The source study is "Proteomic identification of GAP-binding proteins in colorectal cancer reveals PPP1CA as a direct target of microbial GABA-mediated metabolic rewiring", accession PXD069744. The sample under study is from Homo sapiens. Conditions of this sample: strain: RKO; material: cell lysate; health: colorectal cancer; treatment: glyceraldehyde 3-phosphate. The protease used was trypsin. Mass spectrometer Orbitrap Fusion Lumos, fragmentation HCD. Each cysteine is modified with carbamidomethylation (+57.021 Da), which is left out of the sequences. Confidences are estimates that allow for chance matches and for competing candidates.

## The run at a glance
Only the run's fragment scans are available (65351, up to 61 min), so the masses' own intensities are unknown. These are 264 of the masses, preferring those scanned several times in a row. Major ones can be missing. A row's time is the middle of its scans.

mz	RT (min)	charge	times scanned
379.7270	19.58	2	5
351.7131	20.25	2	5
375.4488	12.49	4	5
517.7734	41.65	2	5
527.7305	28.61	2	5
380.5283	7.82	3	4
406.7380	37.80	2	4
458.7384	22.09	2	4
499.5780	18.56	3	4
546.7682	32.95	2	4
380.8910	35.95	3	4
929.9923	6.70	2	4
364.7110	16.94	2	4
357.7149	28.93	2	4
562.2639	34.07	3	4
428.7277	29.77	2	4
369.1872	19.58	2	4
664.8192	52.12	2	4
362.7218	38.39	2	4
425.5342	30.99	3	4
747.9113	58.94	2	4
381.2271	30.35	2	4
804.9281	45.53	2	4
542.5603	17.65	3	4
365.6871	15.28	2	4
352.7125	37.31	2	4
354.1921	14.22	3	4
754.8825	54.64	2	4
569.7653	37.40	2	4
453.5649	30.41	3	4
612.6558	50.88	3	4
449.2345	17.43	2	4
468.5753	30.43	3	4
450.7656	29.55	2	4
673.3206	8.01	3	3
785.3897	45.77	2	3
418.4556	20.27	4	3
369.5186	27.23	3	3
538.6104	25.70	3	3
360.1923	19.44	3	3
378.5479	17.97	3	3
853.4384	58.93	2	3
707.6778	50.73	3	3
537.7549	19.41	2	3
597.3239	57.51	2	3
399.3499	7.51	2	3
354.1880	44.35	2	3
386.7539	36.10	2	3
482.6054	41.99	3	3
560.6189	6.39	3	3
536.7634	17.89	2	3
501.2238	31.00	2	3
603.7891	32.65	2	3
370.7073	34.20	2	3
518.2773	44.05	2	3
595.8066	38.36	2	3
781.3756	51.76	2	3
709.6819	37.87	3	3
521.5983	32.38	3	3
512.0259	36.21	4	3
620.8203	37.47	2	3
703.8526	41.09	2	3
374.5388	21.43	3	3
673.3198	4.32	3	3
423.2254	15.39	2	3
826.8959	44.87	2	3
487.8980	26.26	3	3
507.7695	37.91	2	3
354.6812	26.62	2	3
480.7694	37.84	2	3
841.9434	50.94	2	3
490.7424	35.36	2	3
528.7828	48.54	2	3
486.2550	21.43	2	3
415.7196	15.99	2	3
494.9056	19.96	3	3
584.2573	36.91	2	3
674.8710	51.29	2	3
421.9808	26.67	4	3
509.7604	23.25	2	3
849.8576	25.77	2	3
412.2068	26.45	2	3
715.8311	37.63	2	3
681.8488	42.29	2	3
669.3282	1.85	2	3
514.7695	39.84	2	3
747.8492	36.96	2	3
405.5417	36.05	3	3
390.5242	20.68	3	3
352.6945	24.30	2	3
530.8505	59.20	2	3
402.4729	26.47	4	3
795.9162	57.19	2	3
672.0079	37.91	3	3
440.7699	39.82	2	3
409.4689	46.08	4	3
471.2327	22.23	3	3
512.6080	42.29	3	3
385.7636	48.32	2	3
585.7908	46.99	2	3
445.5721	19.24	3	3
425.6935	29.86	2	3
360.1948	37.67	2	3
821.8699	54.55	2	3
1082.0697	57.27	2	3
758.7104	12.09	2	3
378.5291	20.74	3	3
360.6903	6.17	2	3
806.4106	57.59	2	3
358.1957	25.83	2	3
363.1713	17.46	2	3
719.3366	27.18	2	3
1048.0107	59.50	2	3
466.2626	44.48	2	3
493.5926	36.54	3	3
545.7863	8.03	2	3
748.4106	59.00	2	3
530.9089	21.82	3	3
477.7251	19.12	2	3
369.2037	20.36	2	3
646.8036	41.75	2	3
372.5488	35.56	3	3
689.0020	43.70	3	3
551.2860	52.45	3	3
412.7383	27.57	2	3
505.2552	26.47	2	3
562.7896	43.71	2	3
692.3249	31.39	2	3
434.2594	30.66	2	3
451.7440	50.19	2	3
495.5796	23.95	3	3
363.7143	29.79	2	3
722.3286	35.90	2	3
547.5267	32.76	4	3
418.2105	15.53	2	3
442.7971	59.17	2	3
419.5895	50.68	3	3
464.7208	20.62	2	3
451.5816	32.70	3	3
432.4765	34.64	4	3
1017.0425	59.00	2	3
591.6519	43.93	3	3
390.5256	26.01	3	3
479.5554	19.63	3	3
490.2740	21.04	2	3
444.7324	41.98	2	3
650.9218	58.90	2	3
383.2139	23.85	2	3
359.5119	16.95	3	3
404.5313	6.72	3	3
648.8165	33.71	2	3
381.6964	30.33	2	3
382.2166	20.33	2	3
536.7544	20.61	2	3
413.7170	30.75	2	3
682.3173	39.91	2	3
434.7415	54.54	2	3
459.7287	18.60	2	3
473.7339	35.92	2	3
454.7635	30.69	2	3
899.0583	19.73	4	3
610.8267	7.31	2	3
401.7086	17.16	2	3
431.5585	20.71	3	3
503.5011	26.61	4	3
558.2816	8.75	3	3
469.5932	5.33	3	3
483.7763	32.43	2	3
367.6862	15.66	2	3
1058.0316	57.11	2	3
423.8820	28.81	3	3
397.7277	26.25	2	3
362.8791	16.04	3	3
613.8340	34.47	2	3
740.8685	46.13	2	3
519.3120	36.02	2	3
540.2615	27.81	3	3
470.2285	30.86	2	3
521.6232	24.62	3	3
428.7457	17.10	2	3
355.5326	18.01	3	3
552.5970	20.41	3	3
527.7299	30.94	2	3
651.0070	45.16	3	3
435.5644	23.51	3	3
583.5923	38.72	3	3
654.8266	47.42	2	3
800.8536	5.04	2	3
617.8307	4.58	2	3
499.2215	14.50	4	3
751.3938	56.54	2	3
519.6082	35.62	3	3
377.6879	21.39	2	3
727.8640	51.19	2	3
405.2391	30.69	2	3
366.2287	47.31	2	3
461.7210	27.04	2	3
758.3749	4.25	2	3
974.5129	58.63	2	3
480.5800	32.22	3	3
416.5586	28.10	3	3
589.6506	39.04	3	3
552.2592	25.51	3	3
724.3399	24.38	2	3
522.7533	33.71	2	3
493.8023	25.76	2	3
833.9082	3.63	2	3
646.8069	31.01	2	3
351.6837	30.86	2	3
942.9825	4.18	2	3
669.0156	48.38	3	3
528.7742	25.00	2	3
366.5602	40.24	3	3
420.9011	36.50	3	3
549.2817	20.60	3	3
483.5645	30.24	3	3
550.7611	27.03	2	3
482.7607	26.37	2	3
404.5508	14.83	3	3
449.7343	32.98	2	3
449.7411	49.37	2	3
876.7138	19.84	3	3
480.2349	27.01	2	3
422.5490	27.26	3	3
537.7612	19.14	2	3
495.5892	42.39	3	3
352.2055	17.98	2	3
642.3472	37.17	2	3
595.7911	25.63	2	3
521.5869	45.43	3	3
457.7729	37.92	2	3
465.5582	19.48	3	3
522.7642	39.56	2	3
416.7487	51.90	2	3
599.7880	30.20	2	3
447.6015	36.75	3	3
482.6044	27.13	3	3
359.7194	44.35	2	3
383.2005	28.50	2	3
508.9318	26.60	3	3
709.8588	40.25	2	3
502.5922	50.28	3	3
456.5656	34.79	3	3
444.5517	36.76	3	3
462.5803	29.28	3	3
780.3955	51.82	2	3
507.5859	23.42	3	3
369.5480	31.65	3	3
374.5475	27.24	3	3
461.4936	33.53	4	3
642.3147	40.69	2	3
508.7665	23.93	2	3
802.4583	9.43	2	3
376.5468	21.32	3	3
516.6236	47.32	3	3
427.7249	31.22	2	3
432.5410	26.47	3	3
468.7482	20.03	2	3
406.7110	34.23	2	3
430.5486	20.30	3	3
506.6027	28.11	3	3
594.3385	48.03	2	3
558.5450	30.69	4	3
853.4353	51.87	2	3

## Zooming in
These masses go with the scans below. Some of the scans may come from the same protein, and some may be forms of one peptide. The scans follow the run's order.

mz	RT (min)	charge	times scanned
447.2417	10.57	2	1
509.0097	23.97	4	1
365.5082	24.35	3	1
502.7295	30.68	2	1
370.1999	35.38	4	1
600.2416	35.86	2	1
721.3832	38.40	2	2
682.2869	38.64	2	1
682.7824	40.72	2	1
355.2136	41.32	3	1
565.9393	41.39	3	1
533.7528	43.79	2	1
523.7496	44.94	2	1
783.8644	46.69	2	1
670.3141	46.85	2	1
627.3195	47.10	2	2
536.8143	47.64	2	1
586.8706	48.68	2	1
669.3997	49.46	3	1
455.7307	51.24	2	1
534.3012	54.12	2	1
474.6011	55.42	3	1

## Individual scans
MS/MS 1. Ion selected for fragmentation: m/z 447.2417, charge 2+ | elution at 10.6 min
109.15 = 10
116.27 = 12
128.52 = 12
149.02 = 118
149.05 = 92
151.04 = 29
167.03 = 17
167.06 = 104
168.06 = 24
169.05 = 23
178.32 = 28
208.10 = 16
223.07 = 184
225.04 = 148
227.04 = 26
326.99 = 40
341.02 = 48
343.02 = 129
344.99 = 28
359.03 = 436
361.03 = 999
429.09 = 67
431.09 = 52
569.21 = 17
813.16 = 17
Peak labels: no ion series assigned
Best match: unassigned

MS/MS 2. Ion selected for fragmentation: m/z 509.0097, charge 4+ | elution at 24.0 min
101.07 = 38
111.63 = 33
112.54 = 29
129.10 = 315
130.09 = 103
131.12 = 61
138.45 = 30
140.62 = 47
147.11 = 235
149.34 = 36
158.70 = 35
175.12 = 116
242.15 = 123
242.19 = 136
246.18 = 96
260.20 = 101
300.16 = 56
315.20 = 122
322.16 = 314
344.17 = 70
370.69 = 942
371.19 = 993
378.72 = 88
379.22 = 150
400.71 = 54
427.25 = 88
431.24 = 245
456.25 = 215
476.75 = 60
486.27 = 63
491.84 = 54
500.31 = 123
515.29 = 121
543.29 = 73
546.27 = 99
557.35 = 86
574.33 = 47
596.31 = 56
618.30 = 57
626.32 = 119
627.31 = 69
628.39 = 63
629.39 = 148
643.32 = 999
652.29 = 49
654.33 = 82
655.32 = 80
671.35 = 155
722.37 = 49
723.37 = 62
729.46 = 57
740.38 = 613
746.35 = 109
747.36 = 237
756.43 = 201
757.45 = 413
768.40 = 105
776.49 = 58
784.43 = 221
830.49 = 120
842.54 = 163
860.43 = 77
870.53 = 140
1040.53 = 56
Peak labels: no ion series assigned
Best match: no confident match

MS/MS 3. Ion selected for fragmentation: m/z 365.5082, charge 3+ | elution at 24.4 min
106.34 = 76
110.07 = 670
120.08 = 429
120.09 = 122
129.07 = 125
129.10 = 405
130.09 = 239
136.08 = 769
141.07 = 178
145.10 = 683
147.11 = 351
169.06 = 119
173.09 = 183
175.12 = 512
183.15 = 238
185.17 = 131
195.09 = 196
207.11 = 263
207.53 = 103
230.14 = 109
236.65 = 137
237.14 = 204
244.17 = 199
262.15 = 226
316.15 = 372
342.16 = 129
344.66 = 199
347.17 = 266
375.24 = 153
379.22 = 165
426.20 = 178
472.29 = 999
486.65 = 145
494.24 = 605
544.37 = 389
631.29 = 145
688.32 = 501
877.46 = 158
Peak labels: y(3) = 347.17 | y(4) = 494.24 | y(5)++ = 316.15 | y(6) = 688.32 | y(6)++ = 344.66 | y(7)++ = 426.20 | b(2) = 173.09 | a(2) = 145.10 | internal GH = 195.09 | internal GHF = 342.16 | H immonium = 110.07 | F immonium = 120.08 | Y immonium = 136.08
Best match: TAAYGHFGRD
Probability: 99%
Source protein: S-adenosylmethionine synthase isoform type-2 (MAT2A, P31153)

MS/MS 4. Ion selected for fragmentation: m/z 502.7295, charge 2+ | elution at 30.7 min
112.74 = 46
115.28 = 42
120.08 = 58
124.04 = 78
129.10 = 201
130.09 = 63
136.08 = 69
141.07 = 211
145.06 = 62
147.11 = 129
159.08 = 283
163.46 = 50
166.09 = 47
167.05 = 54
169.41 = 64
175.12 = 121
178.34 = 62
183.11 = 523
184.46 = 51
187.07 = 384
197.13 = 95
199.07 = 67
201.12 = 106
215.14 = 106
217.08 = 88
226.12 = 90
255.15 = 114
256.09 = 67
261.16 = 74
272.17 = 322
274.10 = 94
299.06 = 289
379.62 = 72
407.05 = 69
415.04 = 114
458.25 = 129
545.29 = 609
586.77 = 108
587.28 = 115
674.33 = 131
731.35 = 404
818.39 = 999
Peak labels: y(1) = 175.12 | y(2) = 272.17 | y(3) = 458.25 | y(4) = 545.29 | y(5) = 674.33 | y(6) = 731.35 | y(7) = 818.39 | b(2) = 187.07 | b(3) = 274.10 | y(2)-NH3 = 255.15 | b(3)-H2O = 256.09 | a(2) = 159.08 | internal SG = 145.06 | internal ES-H2O = 199.07 | internal ES = 217.08
Best match: GESGQ(deam)SWPR
Probability: 99%
Source protein: Prostaglandin E synthase 3 (PTGES3, Q15185)

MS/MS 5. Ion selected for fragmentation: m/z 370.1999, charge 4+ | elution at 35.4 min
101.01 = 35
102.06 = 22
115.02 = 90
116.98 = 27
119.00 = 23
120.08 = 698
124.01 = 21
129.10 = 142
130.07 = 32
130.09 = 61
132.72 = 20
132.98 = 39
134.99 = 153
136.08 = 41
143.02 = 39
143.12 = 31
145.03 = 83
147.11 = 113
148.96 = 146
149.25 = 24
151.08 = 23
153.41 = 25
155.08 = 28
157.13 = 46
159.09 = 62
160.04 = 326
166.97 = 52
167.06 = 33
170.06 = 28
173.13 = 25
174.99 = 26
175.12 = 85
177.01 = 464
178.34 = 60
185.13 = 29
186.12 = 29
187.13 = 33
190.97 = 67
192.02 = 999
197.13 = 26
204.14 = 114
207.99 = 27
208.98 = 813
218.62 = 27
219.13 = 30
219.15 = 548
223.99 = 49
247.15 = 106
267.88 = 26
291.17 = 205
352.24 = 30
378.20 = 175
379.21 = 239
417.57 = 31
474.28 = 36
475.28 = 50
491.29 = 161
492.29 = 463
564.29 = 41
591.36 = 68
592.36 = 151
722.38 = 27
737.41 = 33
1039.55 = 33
Peak labels: no ion series assigned
Best match: unassigned

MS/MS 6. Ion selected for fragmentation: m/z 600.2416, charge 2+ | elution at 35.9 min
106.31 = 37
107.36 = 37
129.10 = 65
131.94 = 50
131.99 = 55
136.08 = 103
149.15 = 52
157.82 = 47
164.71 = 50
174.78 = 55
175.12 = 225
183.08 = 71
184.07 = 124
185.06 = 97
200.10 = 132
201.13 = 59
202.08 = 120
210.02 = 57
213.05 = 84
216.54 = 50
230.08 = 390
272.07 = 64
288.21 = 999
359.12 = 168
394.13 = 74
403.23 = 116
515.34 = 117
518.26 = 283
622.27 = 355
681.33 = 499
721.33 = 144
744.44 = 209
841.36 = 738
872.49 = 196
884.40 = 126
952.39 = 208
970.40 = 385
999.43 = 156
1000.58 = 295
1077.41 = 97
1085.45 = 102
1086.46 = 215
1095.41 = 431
Peak labels: y(1) = 175.12 | y(6) = 681.33 | y(7) = 841.36 | y(8) = 970.40 | y(9) = 1085.45 | b(3) = 230.08 | b(4) = 359.12 | y(8)-H2O = 952.39 | a(3) = 202.08
Best match: GGDECSSGFQR
Probability: 90%
Source protein: Cation-independent mannose-6-phosphate receptor (IGF2R, P11717)

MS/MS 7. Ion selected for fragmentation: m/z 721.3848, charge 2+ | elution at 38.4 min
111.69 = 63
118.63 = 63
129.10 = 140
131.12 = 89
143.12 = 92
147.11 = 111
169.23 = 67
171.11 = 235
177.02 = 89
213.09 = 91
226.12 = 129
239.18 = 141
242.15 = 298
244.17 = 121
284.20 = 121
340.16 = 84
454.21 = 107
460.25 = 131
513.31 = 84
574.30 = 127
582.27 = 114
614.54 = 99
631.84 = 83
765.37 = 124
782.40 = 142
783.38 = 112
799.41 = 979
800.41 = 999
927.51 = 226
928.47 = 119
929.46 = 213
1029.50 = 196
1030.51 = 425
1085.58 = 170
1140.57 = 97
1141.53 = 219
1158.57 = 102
Peak labels: y(1) = 147.11 | y(4) = 460.25 | y(5) = 574.30 | y(7) = 799.41 | y(9) = 1029.50 | b(2) = 171.11 | b(3) = 284.20 | b(5) = 513.31 | y(1)-H2O = 129.10 | a(2) = 143.12 | internal PQNN = 454.21 | internal PQNNQ = 582.27 | y(7) isotope = 800.41 | y(9) isotope = 1030.51
Best match: GLLQTEPQNNQAK picked at isotope +1
Probability: 90%
Source protein: Mitochondrial fission 1 protein (FIS1, Q9Y3D6)

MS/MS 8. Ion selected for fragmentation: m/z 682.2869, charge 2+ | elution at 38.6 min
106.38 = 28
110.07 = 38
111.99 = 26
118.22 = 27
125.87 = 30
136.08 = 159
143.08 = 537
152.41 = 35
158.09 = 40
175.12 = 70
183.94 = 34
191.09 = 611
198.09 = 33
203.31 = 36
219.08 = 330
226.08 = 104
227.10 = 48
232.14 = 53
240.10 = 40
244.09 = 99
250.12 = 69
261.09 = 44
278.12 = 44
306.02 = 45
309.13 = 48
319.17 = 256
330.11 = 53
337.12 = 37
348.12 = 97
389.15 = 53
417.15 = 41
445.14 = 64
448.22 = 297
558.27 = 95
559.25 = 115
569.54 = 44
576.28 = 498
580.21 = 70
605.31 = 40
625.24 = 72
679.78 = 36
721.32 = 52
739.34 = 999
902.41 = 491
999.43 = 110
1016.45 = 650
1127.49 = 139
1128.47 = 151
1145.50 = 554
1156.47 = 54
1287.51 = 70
Peak labels: y(1) = 175.12 | y(2) = 232.14 | y(3) = 319.17 | y(4) = 448.22 | y(5) = 576.28 | y(6) = 739.34 | y(7) = 902.41 | y(8) = 1016.45 | y(9) = 1145.50 | b(2) = 219.08 | b(3) = 348.12 | b(5) = 625.24 | y(1)-NH3 = 158.09 | y(5)-H2O = 558.27 | y(5)-NH3 = 559.25 | y(8)-NH3 = 999.43 | y(9)-H2O = 1127.49 | y(9)-NH3 = 1128.47 | b(3)-H2O = 330.11 | b(4)-NH3 = 445.14 | a(2) = 191.09 | internal EN-H2O = 226.08 | internal EN = 244.09 | internal NY-CO = 250.12 | internal ME = 261.09 | internal NY = 278.12 | Y immonium = 136.08
Best match: SMENYYQESGR
Probability: 99%
Source protein: ATP-dependent DNA helicase Q1 (RECQL, P46063)

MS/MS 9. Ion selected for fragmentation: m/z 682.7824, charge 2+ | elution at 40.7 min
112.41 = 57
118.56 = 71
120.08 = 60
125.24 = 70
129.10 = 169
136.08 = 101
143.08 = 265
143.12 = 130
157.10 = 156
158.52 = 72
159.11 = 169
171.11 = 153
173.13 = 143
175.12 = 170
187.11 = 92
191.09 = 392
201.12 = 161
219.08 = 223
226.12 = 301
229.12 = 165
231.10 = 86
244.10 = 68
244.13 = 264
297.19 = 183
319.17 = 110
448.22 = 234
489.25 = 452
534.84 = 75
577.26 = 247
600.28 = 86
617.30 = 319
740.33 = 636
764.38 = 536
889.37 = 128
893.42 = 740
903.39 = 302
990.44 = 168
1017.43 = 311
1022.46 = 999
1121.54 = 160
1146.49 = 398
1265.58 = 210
Relative to scan 8, this peptide measures about 0.99 Da heavier. Shared peaks include that scan's b(2), y(1), y(3) and y(4). Moved by the same mass: scan 8's y(5) to 577.26, y(6) to 740.33, y(7) to 903.39, y(8) to 1017.43, y(9) to 1146.49.
Peak labels: y(1) = 175.12 | y(3) = 319.17 | y(4) = 448.22 | y(5) = 577.26 | y(6) = 740.33 | y(7) = 903.39 | y(8) = 1017.43 | y(9) = 1146.49 | b(2) = 219.08 | a(2) = 191.09 | Y immonium = 136.08
Best match: SMENYYQ(deam)ESGR
Probability: 99%
Source protein: ATP-dependent DNA helicase Q1 (RECQL, P46063)

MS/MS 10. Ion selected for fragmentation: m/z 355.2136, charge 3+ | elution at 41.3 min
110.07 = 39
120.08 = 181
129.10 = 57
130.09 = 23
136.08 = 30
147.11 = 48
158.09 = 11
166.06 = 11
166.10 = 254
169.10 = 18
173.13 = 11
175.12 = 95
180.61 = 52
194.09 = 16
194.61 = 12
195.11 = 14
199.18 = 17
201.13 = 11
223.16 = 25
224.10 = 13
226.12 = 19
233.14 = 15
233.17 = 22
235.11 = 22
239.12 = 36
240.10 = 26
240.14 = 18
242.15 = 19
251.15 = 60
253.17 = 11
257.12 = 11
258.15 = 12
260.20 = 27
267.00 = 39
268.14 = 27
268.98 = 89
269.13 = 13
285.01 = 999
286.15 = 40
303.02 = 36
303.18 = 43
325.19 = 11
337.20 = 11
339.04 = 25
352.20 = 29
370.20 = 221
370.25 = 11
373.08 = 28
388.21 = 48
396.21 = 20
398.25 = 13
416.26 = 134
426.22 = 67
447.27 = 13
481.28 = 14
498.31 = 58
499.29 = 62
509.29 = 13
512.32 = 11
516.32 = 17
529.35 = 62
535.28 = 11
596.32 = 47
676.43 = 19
Peak labels: y(1) = 175.12 | y(2) = 303.18 | y(3) = 416.26 | y(4) = 529.35 | y(5) = 676.43 | b(2) = 251.15 | b(3) = 388.21 | b(3)++ = 194.61 | b(4) = 535.28 | b(4)++ = 268.14 | y(1)-NH3 = 158.09 | y(2)-NH3 = 286.15 | y(3)-H2O = 398.25 | y(4)-NH3 = 512.32 | b(2)-H2O = 233.14 | b(3)-H2O = 370.20 | a(2) = 223.16 | H immonium = 110.07 | F immonium = 120.08
Best match: HLHFIIQR
Probability: 99%
Source protein: Cap-specific mRNA (nucleoside-2'-O-)-methyltransferase 2 (CMTR2, Q8IYT2)

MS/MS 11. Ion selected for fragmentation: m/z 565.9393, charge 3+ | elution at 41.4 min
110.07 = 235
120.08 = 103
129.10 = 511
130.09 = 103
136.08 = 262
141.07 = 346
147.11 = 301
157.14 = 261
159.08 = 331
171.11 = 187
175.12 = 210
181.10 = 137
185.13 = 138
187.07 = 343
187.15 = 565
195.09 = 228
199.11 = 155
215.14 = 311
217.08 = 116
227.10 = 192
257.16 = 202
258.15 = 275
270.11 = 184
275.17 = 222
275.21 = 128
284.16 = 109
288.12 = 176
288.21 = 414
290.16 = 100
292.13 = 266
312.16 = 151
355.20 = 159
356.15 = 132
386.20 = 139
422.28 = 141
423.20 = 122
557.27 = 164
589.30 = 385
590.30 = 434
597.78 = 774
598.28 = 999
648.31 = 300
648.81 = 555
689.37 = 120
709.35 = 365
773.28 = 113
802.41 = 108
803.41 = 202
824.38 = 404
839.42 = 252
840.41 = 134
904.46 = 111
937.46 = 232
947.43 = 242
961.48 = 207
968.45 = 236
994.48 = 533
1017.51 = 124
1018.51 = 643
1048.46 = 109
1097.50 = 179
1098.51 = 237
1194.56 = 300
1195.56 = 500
Peak labels: y(1) = 147.11 | y(2) = 275.21 | y(3) = 422.28 | y(6) = 839.42 | y(7) = 968.45 | y(8) = 1097.50 | y(9) = 1194.56 | y(9)++ = 597.78 | y(10)++ = 648.31 | b(2) = 187.07 | b(3) = 288.12 | y(1)-H2O = 129.10 | y(1)-NH3 = 130.09 | b(3)-H2O = 270.11 | a(2) = 159.08 | internal PEE = 356.15 | internal PEECQQ(deam) = 773.28 | F immonium = 120.08 | y(9)++ isotope = 598.28 | y(8) isotope = 1098.51
Best match: ADTLTPEECQQ(deam)FKK
Probability: 55%
Could also be: ADTLTPEECQ(deam)QFKK [45%]
The fragments leave the site open.
Source protein: Septin-7 (SEPTIN7, Q16181)

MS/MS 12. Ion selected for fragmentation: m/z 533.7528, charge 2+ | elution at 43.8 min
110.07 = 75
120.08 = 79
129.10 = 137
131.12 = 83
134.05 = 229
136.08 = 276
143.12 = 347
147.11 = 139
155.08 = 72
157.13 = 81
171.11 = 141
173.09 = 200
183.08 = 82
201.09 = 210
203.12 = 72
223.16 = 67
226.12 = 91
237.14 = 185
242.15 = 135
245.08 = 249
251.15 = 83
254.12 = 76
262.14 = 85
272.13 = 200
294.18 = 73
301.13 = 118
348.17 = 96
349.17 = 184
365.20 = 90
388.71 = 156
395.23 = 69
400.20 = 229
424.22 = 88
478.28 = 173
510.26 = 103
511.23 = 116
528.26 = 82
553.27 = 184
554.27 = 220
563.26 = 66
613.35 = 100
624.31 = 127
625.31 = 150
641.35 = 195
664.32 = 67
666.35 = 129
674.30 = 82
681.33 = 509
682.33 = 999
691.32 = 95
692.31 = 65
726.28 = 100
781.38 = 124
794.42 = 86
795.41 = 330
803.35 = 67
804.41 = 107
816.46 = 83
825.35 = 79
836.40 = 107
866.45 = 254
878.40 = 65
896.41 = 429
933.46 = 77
Peak labels: y(1) = 134.05 | y(5) = 726.28 | y(6) = 825.35 | b(2) = 242.15 | b(4) = 478.28 | b(5) = 641.35 | b(6) = 804.41 | b(7) = 933.46 | y(2)-H2O = 245.08 | a(5) = 613.35 | H immonium = 110.07 | Y immonium = 136.08
Best match: IQVHYYED
Probability: 99%
Source protein: F-actin-capping protein subunit alpha-1 (CAPZA1, P52907) (or a close relative)

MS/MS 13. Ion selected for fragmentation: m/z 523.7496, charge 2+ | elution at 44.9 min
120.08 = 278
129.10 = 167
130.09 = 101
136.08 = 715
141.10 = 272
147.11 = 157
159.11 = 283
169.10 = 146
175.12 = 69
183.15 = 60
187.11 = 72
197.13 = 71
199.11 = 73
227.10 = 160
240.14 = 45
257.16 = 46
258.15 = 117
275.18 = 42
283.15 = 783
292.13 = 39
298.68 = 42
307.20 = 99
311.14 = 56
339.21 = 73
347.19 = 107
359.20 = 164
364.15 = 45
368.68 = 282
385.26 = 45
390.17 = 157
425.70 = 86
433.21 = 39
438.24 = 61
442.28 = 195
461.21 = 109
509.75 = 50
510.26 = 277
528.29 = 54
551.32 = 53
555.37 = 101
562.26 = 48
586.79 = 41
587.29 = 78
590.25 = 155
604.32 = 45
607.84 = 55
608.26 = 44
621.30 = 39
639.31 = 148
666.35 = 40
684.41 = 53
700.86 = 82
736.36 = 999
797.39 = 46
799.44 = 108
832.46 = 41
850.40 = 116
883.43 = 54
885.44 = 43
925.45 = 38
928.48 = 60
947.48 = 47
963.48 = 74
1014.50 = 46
Peak labels: y(1) = 147.11 | y(3) = 347.19 | y(4) = 510.26 | y(5) = 639.31 | y(6) = 736.36 | y(6)++ = 368.68 | y(7) = 883.43 | b(2) = 311.14 | y(1)-H2O = 129.10 | y(1)-NH3 = 130.09 | y(2)-H2O = 258.15 | y(5)-H2O = 621.30 | y(7)-H2O++ = 433.21 | a(2) = 283.15 | internal PE-CO = 199.11 | internal PE = 227.10 | internal EYA = 364.15 | internal PEY = 390.17 | internal PEYA = 461.21 | internal PEYAE = 590.25 | F immonium = 120.08 | Y immonium = 136.08
Best match: YFPEYAEK
Probability: 99%
Source protein: Omega-amidase NIT2 (NIT2, Q9NQR4)

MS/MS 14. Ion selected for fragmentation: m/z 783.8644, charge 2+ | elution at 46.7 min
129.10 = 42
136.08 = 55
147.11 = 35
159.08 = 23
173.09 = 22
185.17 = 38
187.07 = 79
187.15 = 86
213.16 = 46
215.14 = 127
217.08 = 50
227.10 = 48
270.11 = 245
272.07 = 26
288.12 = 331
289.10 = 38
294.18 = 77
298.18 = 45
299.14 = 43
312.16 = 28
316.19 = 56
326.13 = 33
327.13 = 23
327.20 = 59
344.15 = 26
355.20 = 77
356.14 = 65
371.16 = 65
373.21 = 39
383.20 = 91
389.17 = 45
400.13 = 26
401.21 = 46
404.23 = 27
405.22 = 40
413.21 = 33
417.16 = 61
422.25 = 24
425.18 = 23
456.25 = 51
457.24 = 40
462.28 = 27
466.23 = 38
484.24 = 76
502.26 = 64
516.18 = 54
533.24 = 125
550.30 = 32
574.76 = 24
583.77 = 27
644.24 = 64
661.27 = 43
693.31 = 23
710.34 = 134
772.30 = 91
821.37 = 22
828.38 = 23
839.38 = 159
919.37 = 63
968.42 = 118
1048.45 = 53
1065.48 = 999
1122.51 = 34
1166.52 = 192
Peak labels: y(1) = 147.11 | y(2) = 294.18 | y(3) = 422.25 | y(4) = 550.30 | y(5) = 710.34 | y(6) = 839.38 | y(7) = 968.42 | y(8) = 1065.48 | y(8)++ = 533.24 | y(9) = 1166.52 | y(9)++ = 583.77 | b(2) = 187.07 | b(3) = 288.12 | b(4) = 401.21 | b(5) = 502.26 | y(1)-H2O = 129.10 | y(3)-H2O = 404.23 | y(3)-NH3 = 405.22 | y(5)-NH3 = 693.31 | y(6)-H2O = 821.37 | y(8)-NH3 = 1048.45 | y(9)-H2O++ = 574.76 | b(3)-H2O = 270.11 | b(4)-H2O = 383.20 | b(5)-H2O = 484.24 | a(2) = 159.08 | a(4) = 373.21 | internal TL-CO = 187.15 | internal TL = 215.14 | internal DT = 217.08 | internal PE = 227.10 | internal CQ = 289.10 | internal TLT = 316.19 | internal CQQ = 417.16 | internal PEEC = 516.18 | internal PEECQ = 644.24 | internal PEECQQ = 772.30
Best match: ADTLTPEECQQFK
Probability: 99%
Source protein: Septin-7 (SEPTIN7, Q16181)

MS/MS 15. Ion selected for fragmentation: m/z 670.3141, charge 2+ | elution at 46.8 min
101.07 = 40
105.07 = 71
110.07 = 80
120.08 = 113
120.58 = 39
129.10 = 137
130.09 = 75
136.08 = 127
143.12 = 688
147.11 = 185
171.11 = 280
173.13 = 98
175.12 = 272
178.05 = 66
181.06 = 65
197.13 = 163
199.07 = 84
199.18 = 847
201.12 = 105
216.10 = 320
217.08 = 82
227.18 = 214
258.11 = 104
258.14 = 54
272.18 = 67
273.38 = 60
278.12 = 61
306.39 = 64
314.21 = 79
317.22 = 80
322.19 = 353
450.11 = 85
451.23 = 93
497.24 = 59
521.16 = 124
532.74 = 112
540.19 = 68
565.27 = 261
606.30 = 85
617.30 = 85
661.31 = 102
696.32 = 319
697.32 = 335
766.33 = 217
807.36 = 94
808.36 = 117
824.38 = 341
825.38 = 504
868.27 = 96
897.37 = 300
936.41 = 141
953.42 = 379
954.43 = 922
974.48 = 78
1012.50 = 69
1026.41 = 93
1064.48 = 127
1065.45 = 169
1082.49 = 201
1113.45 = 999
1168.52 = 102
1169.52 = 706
Peak labels: y(1) = 147.11 | y(3) = 317.22 | y(5) = 606.30 | y(6) = 766.33 | y(7) = 897.37 | y(8) = 1026.41 | y(9) = 1113.45 | b(2) = 227.18 | b(3) = 314.21 | y(1)-H2O = 129.10 | y(1)-NH3 = 130.09 | a(2) = 199.18 | precursor-H2O++ = 661.31 | internal CCE = 450.11 | internal CCEA = 521.16
Best match: LISEMCCEAVK
Probability: 99%
Source protein: Nucleolar complex protein 3 homolog (NOC3L, Q8WTT2)
Another precursor seems to contribute: GISQEQMNEFR (2+, m/z 669.81): b(2) = 171.11 | y(1) = 175.12 | y(2) = 322.19 | y(4) = 565.27 | y(5) = 696.32 | y(6) = 824.38 | y(7) = 953.42 | y(9) = 1168.52

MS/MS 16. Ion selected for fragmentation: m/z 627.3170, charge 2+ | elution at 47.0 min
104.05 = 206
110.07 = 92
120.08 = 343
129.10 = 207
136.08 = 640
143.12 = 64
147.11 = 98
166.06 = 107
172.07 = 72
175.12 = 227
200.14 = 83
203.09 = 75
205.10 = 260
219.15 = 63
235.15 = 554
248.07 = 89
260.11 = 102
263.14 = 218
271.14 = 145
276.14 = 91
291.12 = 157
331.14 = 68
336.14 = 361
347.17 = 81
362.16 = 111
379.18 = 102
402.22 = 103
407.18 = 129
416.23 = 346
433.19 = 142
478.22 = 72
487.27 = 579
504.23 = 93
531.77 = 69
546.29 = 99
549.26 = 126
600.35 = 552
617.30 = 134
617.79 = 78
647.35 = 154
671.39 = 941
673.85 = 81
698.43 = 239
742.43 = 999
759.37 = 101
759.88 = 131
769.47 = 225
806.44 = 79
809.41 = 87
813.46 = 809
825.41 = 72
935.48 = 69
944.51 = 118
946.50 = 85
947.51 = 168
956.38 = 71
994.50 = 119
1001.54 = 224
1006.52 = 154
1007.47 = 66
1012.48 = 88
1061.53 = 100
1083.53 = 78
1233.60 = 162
Peak labels: y(1) = 175.12 | y(4) = 546.29 | y(5) = 647.35 | y(8) = 994.50 | b(2) = 260.11 | b(3) = 407.18 | a(3) = 379.18 | M immonium = 104.05 | F immonium = 120.08
Best match: QMFLSTELQ(deam)R
Probability: 30%
Could also be: KTFRQCSNGR [5%]
Another sequence also explains some of the peaks.
Source protein: Transcription elongation factor, mitochondrial (TEFM, Q96QE5), if the peptide is right

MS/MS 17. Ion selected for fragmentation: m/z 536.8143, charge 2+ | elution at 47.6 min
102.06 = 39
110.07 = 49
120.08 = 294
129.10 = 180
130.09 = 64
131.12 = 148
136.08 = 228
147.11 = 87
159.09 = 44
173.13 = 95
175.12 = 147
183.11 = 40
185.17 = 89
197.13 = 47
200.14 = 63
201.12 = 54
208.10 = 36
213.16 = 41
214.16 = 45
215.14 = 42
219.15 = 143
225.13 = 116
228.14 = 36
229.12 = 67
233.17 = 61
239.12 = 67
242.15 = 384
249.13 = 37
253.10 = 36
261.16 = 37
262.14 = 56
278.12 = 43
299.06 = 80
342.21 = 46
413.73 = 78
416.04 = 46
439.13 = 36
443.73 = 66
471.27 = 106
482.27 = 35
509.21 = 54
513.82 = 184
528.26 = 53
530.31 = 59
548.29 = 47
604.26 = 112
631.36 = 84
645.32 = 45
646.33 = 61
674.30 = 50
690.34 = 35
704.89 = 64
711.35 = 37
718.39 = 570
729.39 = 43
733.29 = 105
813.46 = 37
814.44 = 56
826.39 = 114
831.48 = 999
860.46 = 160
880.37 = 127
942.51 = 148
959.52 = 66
Peak labels: y(1) = 175.12 | y(4) = 530.31 | y(5) = 631.36 | y(6) = 718.39 | y(7) = 831.48 | b(2) = 242.15 | y(7)-H2O = 813.46 | y(8)-NH3 = 942.51 | y(8)-H2O++ = 471.27 | b(2)-NH3 = 225.13 | a(2) = 214.16 | internal IS-CO = 173.13 | internal IS-H2O = 183.11 | internal NL-CO = 200.14 | internal IS = 201.12 | internal NL = 228.14
Best match: LQISTNLQR
Probability: 99%
Source protein: DNA repair protein RAD50 (RAD50, Q92878)

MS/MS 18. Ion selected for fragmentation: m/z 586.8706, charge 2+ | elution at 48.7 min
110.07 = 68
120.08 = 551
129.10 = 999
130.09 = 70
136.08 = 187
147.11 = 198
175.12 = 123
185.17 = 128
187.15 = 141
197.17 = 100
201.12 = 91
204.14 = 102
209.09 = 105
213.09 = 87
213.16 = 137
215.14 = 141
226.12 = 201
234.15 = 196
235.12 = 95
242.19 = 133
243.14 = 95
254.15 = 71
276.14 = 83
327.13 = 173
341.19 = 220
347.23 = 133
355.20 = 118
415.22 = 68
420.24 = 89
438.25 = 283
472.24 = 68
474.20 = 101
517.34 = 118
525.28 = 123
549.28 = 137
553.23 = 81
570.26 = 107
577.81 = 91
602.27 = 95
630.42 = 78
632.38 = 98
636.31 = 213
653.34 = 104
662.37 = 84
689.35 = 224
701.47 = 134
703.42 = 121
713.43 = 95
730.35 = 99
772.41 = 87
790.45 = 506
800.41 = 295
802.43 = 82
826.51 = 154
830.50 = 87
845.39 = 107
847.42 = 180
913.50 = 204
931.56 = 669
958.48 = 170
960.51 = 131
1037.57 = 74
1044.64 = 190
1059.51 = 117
Peak labels: y(1) = 147.11 | y(2) = 234.15 | y(3) = 347.23 | y(5) = 517.34 | y(6) = 630.42 | y(7) = 701.47 | y(8) = 830.50 | y(9) = 931.56 | y(10) = 1044.64 | b(2) = 242.19 | b(7) = 713.43 | b(8) = 826.51 | y(1)-H2O = 129.10 | y(1)-NH3 = 130.09
Best match: KITEAIGIISK
Probability: 99%
Source protein: Condensin complex subunit 1 (NCAPD2, Q15021)
Another precursor seems to contribute: DKPDNFQLFQSPHGK (3+, m/z 586.63): y(2) = 204.14 | y(3) = 341.19 | y(4) = 438.25 | y(5) = 525.28 | b(5) = 570.26 | y(6) = 653.34 | y(7) = 800.41 | b(7) = 845.39 | y(8) = 913.50 | b(8) = 958.48

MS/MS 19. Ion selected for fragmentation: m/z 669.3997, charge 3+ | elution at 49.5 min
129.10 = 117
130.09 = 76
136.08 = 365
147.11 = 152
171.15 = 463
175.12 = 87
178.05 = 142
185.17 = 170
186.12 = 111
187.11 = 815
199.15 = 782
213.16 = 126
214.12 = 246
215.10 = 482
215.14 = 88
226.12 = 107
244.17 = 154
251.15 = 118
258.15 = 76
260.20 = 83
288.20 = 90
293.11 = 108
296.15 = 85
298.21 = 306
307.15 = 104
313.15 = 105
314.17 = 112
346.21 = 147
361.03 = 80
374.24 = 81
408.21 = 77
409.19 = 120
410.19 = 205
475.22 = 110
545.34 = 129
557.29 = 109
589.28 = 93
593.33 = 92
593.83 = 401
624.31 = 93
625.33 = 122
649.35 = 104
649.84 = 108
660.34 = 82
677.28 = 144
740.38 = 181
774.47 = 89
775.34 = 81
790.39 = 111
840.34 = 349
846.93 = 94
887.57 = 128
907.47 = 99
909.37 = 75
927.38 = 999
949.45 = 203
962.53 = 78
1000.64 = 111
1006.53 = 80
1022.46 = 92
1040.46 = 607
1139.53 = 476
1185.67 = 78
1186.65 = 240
Peak labels: y(1) = 147.11 | y(7) = 774.47 | y(9) = 1000.64 | b(2) = 251.15 | b(7) = 624.31 | b(10) = 907.47 | b(11) = 1006.53 | y(1)-H2O = 129.10 | y(1)-NH3 = 130.09 | b(9)-H2O = 790.39
Best match: HLAGSASPSVVLITKPTTVK
Probability: 90%
Source protein: C2 domain-containing protein 2 (C2CD2, Q9Y426)

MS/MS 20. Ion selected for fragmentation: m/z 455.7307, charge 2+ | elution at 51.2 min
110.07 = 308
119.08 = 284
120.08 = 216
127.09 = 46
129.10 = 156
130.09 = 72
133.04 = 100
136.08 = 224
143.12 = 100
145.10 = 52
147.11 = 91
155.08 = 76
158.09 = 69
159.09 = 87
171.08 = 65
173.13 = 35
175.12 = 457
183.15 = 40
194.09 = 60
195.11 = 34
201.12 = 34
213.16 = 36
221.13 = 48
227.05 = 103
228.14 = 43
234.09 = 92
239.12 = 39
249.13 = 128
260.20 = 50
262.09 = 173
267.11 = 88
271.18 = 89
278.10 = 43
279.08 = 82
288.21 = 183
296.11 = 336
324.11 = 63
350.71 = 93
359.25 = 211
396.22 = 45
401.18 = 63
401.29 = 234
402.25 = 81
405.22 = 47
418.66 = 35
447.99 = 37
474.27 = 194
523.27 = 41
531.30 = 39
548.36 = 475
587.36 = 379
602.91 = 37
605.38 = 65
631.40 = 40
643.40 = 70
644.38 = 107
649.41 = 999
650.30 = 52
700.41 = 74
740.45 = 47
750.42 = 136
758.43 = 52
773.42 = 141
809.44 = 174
Peak labels: y(1) = 175.12 | y(3) = 359.25 | y(4) = 474.27 | y(5) = 587.36 | y(6) = 750.42 | b(2) = 324.11 | y(1)-NH3 = 158.09 | a(1) = 133.04 | a(2) = 296.11 | Y immonium = 136.08
Best match: CYLDLAR
Probability: 95%
Source protein: EGF domain-specific O-linked N-acetylglucosamine transferase (EOGT, Q5NDL2)
Another precursor seems to contribute: TCTFILR (2+, m/z 455.75): b(2) = 262.09 | y(2) = 288.21 | y(3) = 401.29 | y(4) = 548.36 | y(5) = 649.41 | y(6) = 809.44

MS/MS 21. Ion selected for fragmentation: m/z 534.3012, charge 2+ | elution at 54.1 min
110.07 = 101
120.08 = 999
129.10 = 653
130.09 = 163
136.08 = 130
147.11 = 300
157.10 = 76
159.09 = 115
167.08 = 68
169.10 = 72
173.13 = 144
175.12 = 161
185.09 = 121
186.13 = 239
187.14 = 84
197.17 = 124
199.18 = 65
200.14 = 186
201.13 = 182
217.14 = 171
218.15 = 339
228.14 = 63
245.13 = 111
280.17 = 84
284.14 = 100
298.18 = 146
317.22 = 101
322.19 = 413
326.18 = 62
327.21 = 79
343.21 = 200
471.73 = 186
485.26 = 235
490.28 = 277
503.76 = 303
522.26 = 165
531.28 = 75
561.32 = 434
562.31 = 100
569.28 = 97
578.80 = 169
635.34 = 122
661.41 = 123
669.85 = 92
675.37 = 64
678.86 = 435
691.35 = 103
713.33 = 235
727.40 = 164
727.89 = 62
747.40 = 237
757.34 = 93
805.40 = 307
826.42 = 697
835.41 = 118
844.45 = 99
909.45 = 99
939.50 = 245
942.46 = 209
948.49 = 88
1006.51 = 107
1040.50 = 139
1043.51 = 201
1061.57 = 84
Peak labels: y(1) = 175.12 | y(2) = 322.19 | y(5) = 713.33 | y(6) = 826.42 | y(7) = 939.50 | F immonium = 120.08
Best match: KILFEDFR
Probability: 99%
Source protein: Prolyl 3-hydroxylase OGFOD1 (OGFOD1, Q8N543)
Another precursor seems to contribute: FPSLLTHNENMVAK (3+, m/z 534.29): y(1) = 147.11 | y(2) = 218.15 | b(2) = 245.13 | y(3) = 317.22 | y(5) = 562.31 | y(6) = 691.35 | y(7) = 805.40 | y(8) = 942.46 | y(9) = 1043.51

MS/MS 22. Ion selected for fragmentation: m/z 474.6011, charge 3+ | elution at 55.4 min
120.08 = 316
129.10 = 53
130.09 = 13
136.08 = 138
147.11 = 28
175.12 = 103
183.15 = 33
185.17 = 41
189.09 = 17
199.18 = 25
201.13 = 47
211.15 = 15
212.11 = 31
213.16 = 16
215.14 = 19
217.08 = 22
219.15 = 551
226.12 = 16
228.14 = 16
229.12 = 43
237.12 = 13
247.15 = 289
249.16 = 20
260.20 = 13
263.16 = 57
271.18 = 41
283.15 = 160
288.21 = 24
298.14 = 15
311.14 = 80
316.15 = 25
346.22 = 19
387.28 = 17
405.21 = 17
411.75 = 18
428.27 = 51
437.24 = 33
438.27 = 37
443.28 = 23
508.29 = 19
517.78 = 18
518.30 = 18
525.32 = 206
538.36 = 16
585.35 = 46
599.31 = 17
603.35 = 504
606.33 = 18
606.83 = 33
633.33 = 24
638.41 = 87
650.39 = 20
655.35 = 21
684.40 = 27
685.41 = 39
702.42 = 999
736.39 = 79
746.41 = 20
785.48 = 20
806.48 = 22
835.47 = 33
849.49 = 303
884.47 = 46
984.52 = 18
Peak labels: y(1) = 147.11 | y(4) = 405.21 | y(5) = 518.30 | y(6) = 633.33 | y(7) = 746.41 | y(9) = 984.52 | y(11)++ = 606.33 | b(2) = 211.15 | b(4) = 438.27 | y(1)-H2O = 129.10 | y(1)-NH3 = 130.09 | a(2) = 183.15
Best match: LPNLTHLN(deam)LSGNK
Probability: 90%
Source protein: Acidic leucine-rich nuclear phosphoprotein 32 family member B (ANP32B, Q92688)

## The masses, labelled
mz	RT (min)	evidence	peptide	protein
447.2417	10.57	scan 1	unknown	-
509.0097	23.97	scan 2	unknown	-
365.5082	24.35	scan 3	TAAYGHFGRD	MAT2A
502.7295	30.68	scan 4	GESGQ(deam)SWPR	PTGES3
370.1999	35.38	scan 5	unknown	-
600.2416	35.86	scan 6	GGDECSSGFQR	IGF2R
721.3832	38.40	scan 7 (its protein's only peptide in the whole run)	GLLQTEPQNNQAK picked at isotope +1	FIS1 (rests on one peptide)
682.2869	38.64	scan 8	SMENYYQESGR	RECQL
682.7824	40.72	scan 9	SMENYYQ(deam)ESGR	RECQL
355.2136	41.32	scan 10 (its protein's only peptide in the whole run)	HLHFIIQR	CMTR2 (rests on one peptide)
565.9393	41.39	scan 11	ADTLTPEECQQ(deam)FKK (site uncertain)	SEPTIN7
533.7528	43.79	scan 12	IQVHYYED	CAPZA1 (or a close relative)
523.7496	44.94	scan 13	YFPEYAEK	NIT2
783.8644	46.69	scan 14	ADTLTPEECQQFK	SEPTIN7
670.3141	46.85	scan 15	LISEMCCEAVK	NOC3L
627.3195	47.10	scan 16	QMFLSTELQ(deam)R (only a guess)	TEFM, if the peptide is right
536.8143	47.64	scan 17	LQISTNLQR	RAD50
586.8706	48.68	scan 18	KITEAIGIISK	NCAPD2
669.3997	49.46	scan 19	HLAGSASPSVVLITKPTTVK	C2CD2
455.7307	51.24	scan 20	CYLDLAR	EOGT
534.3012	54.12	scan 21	KILFEDFR	OGFOD1
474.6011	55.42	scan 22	LPNLTHLN(deam)LSGNK	ANP32B

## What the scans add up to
- Scans 11 and 14: 2 peptides of Septin-7 (SEPTIN7, Q16181). These scans cover residues 196-209 of its 437 residues.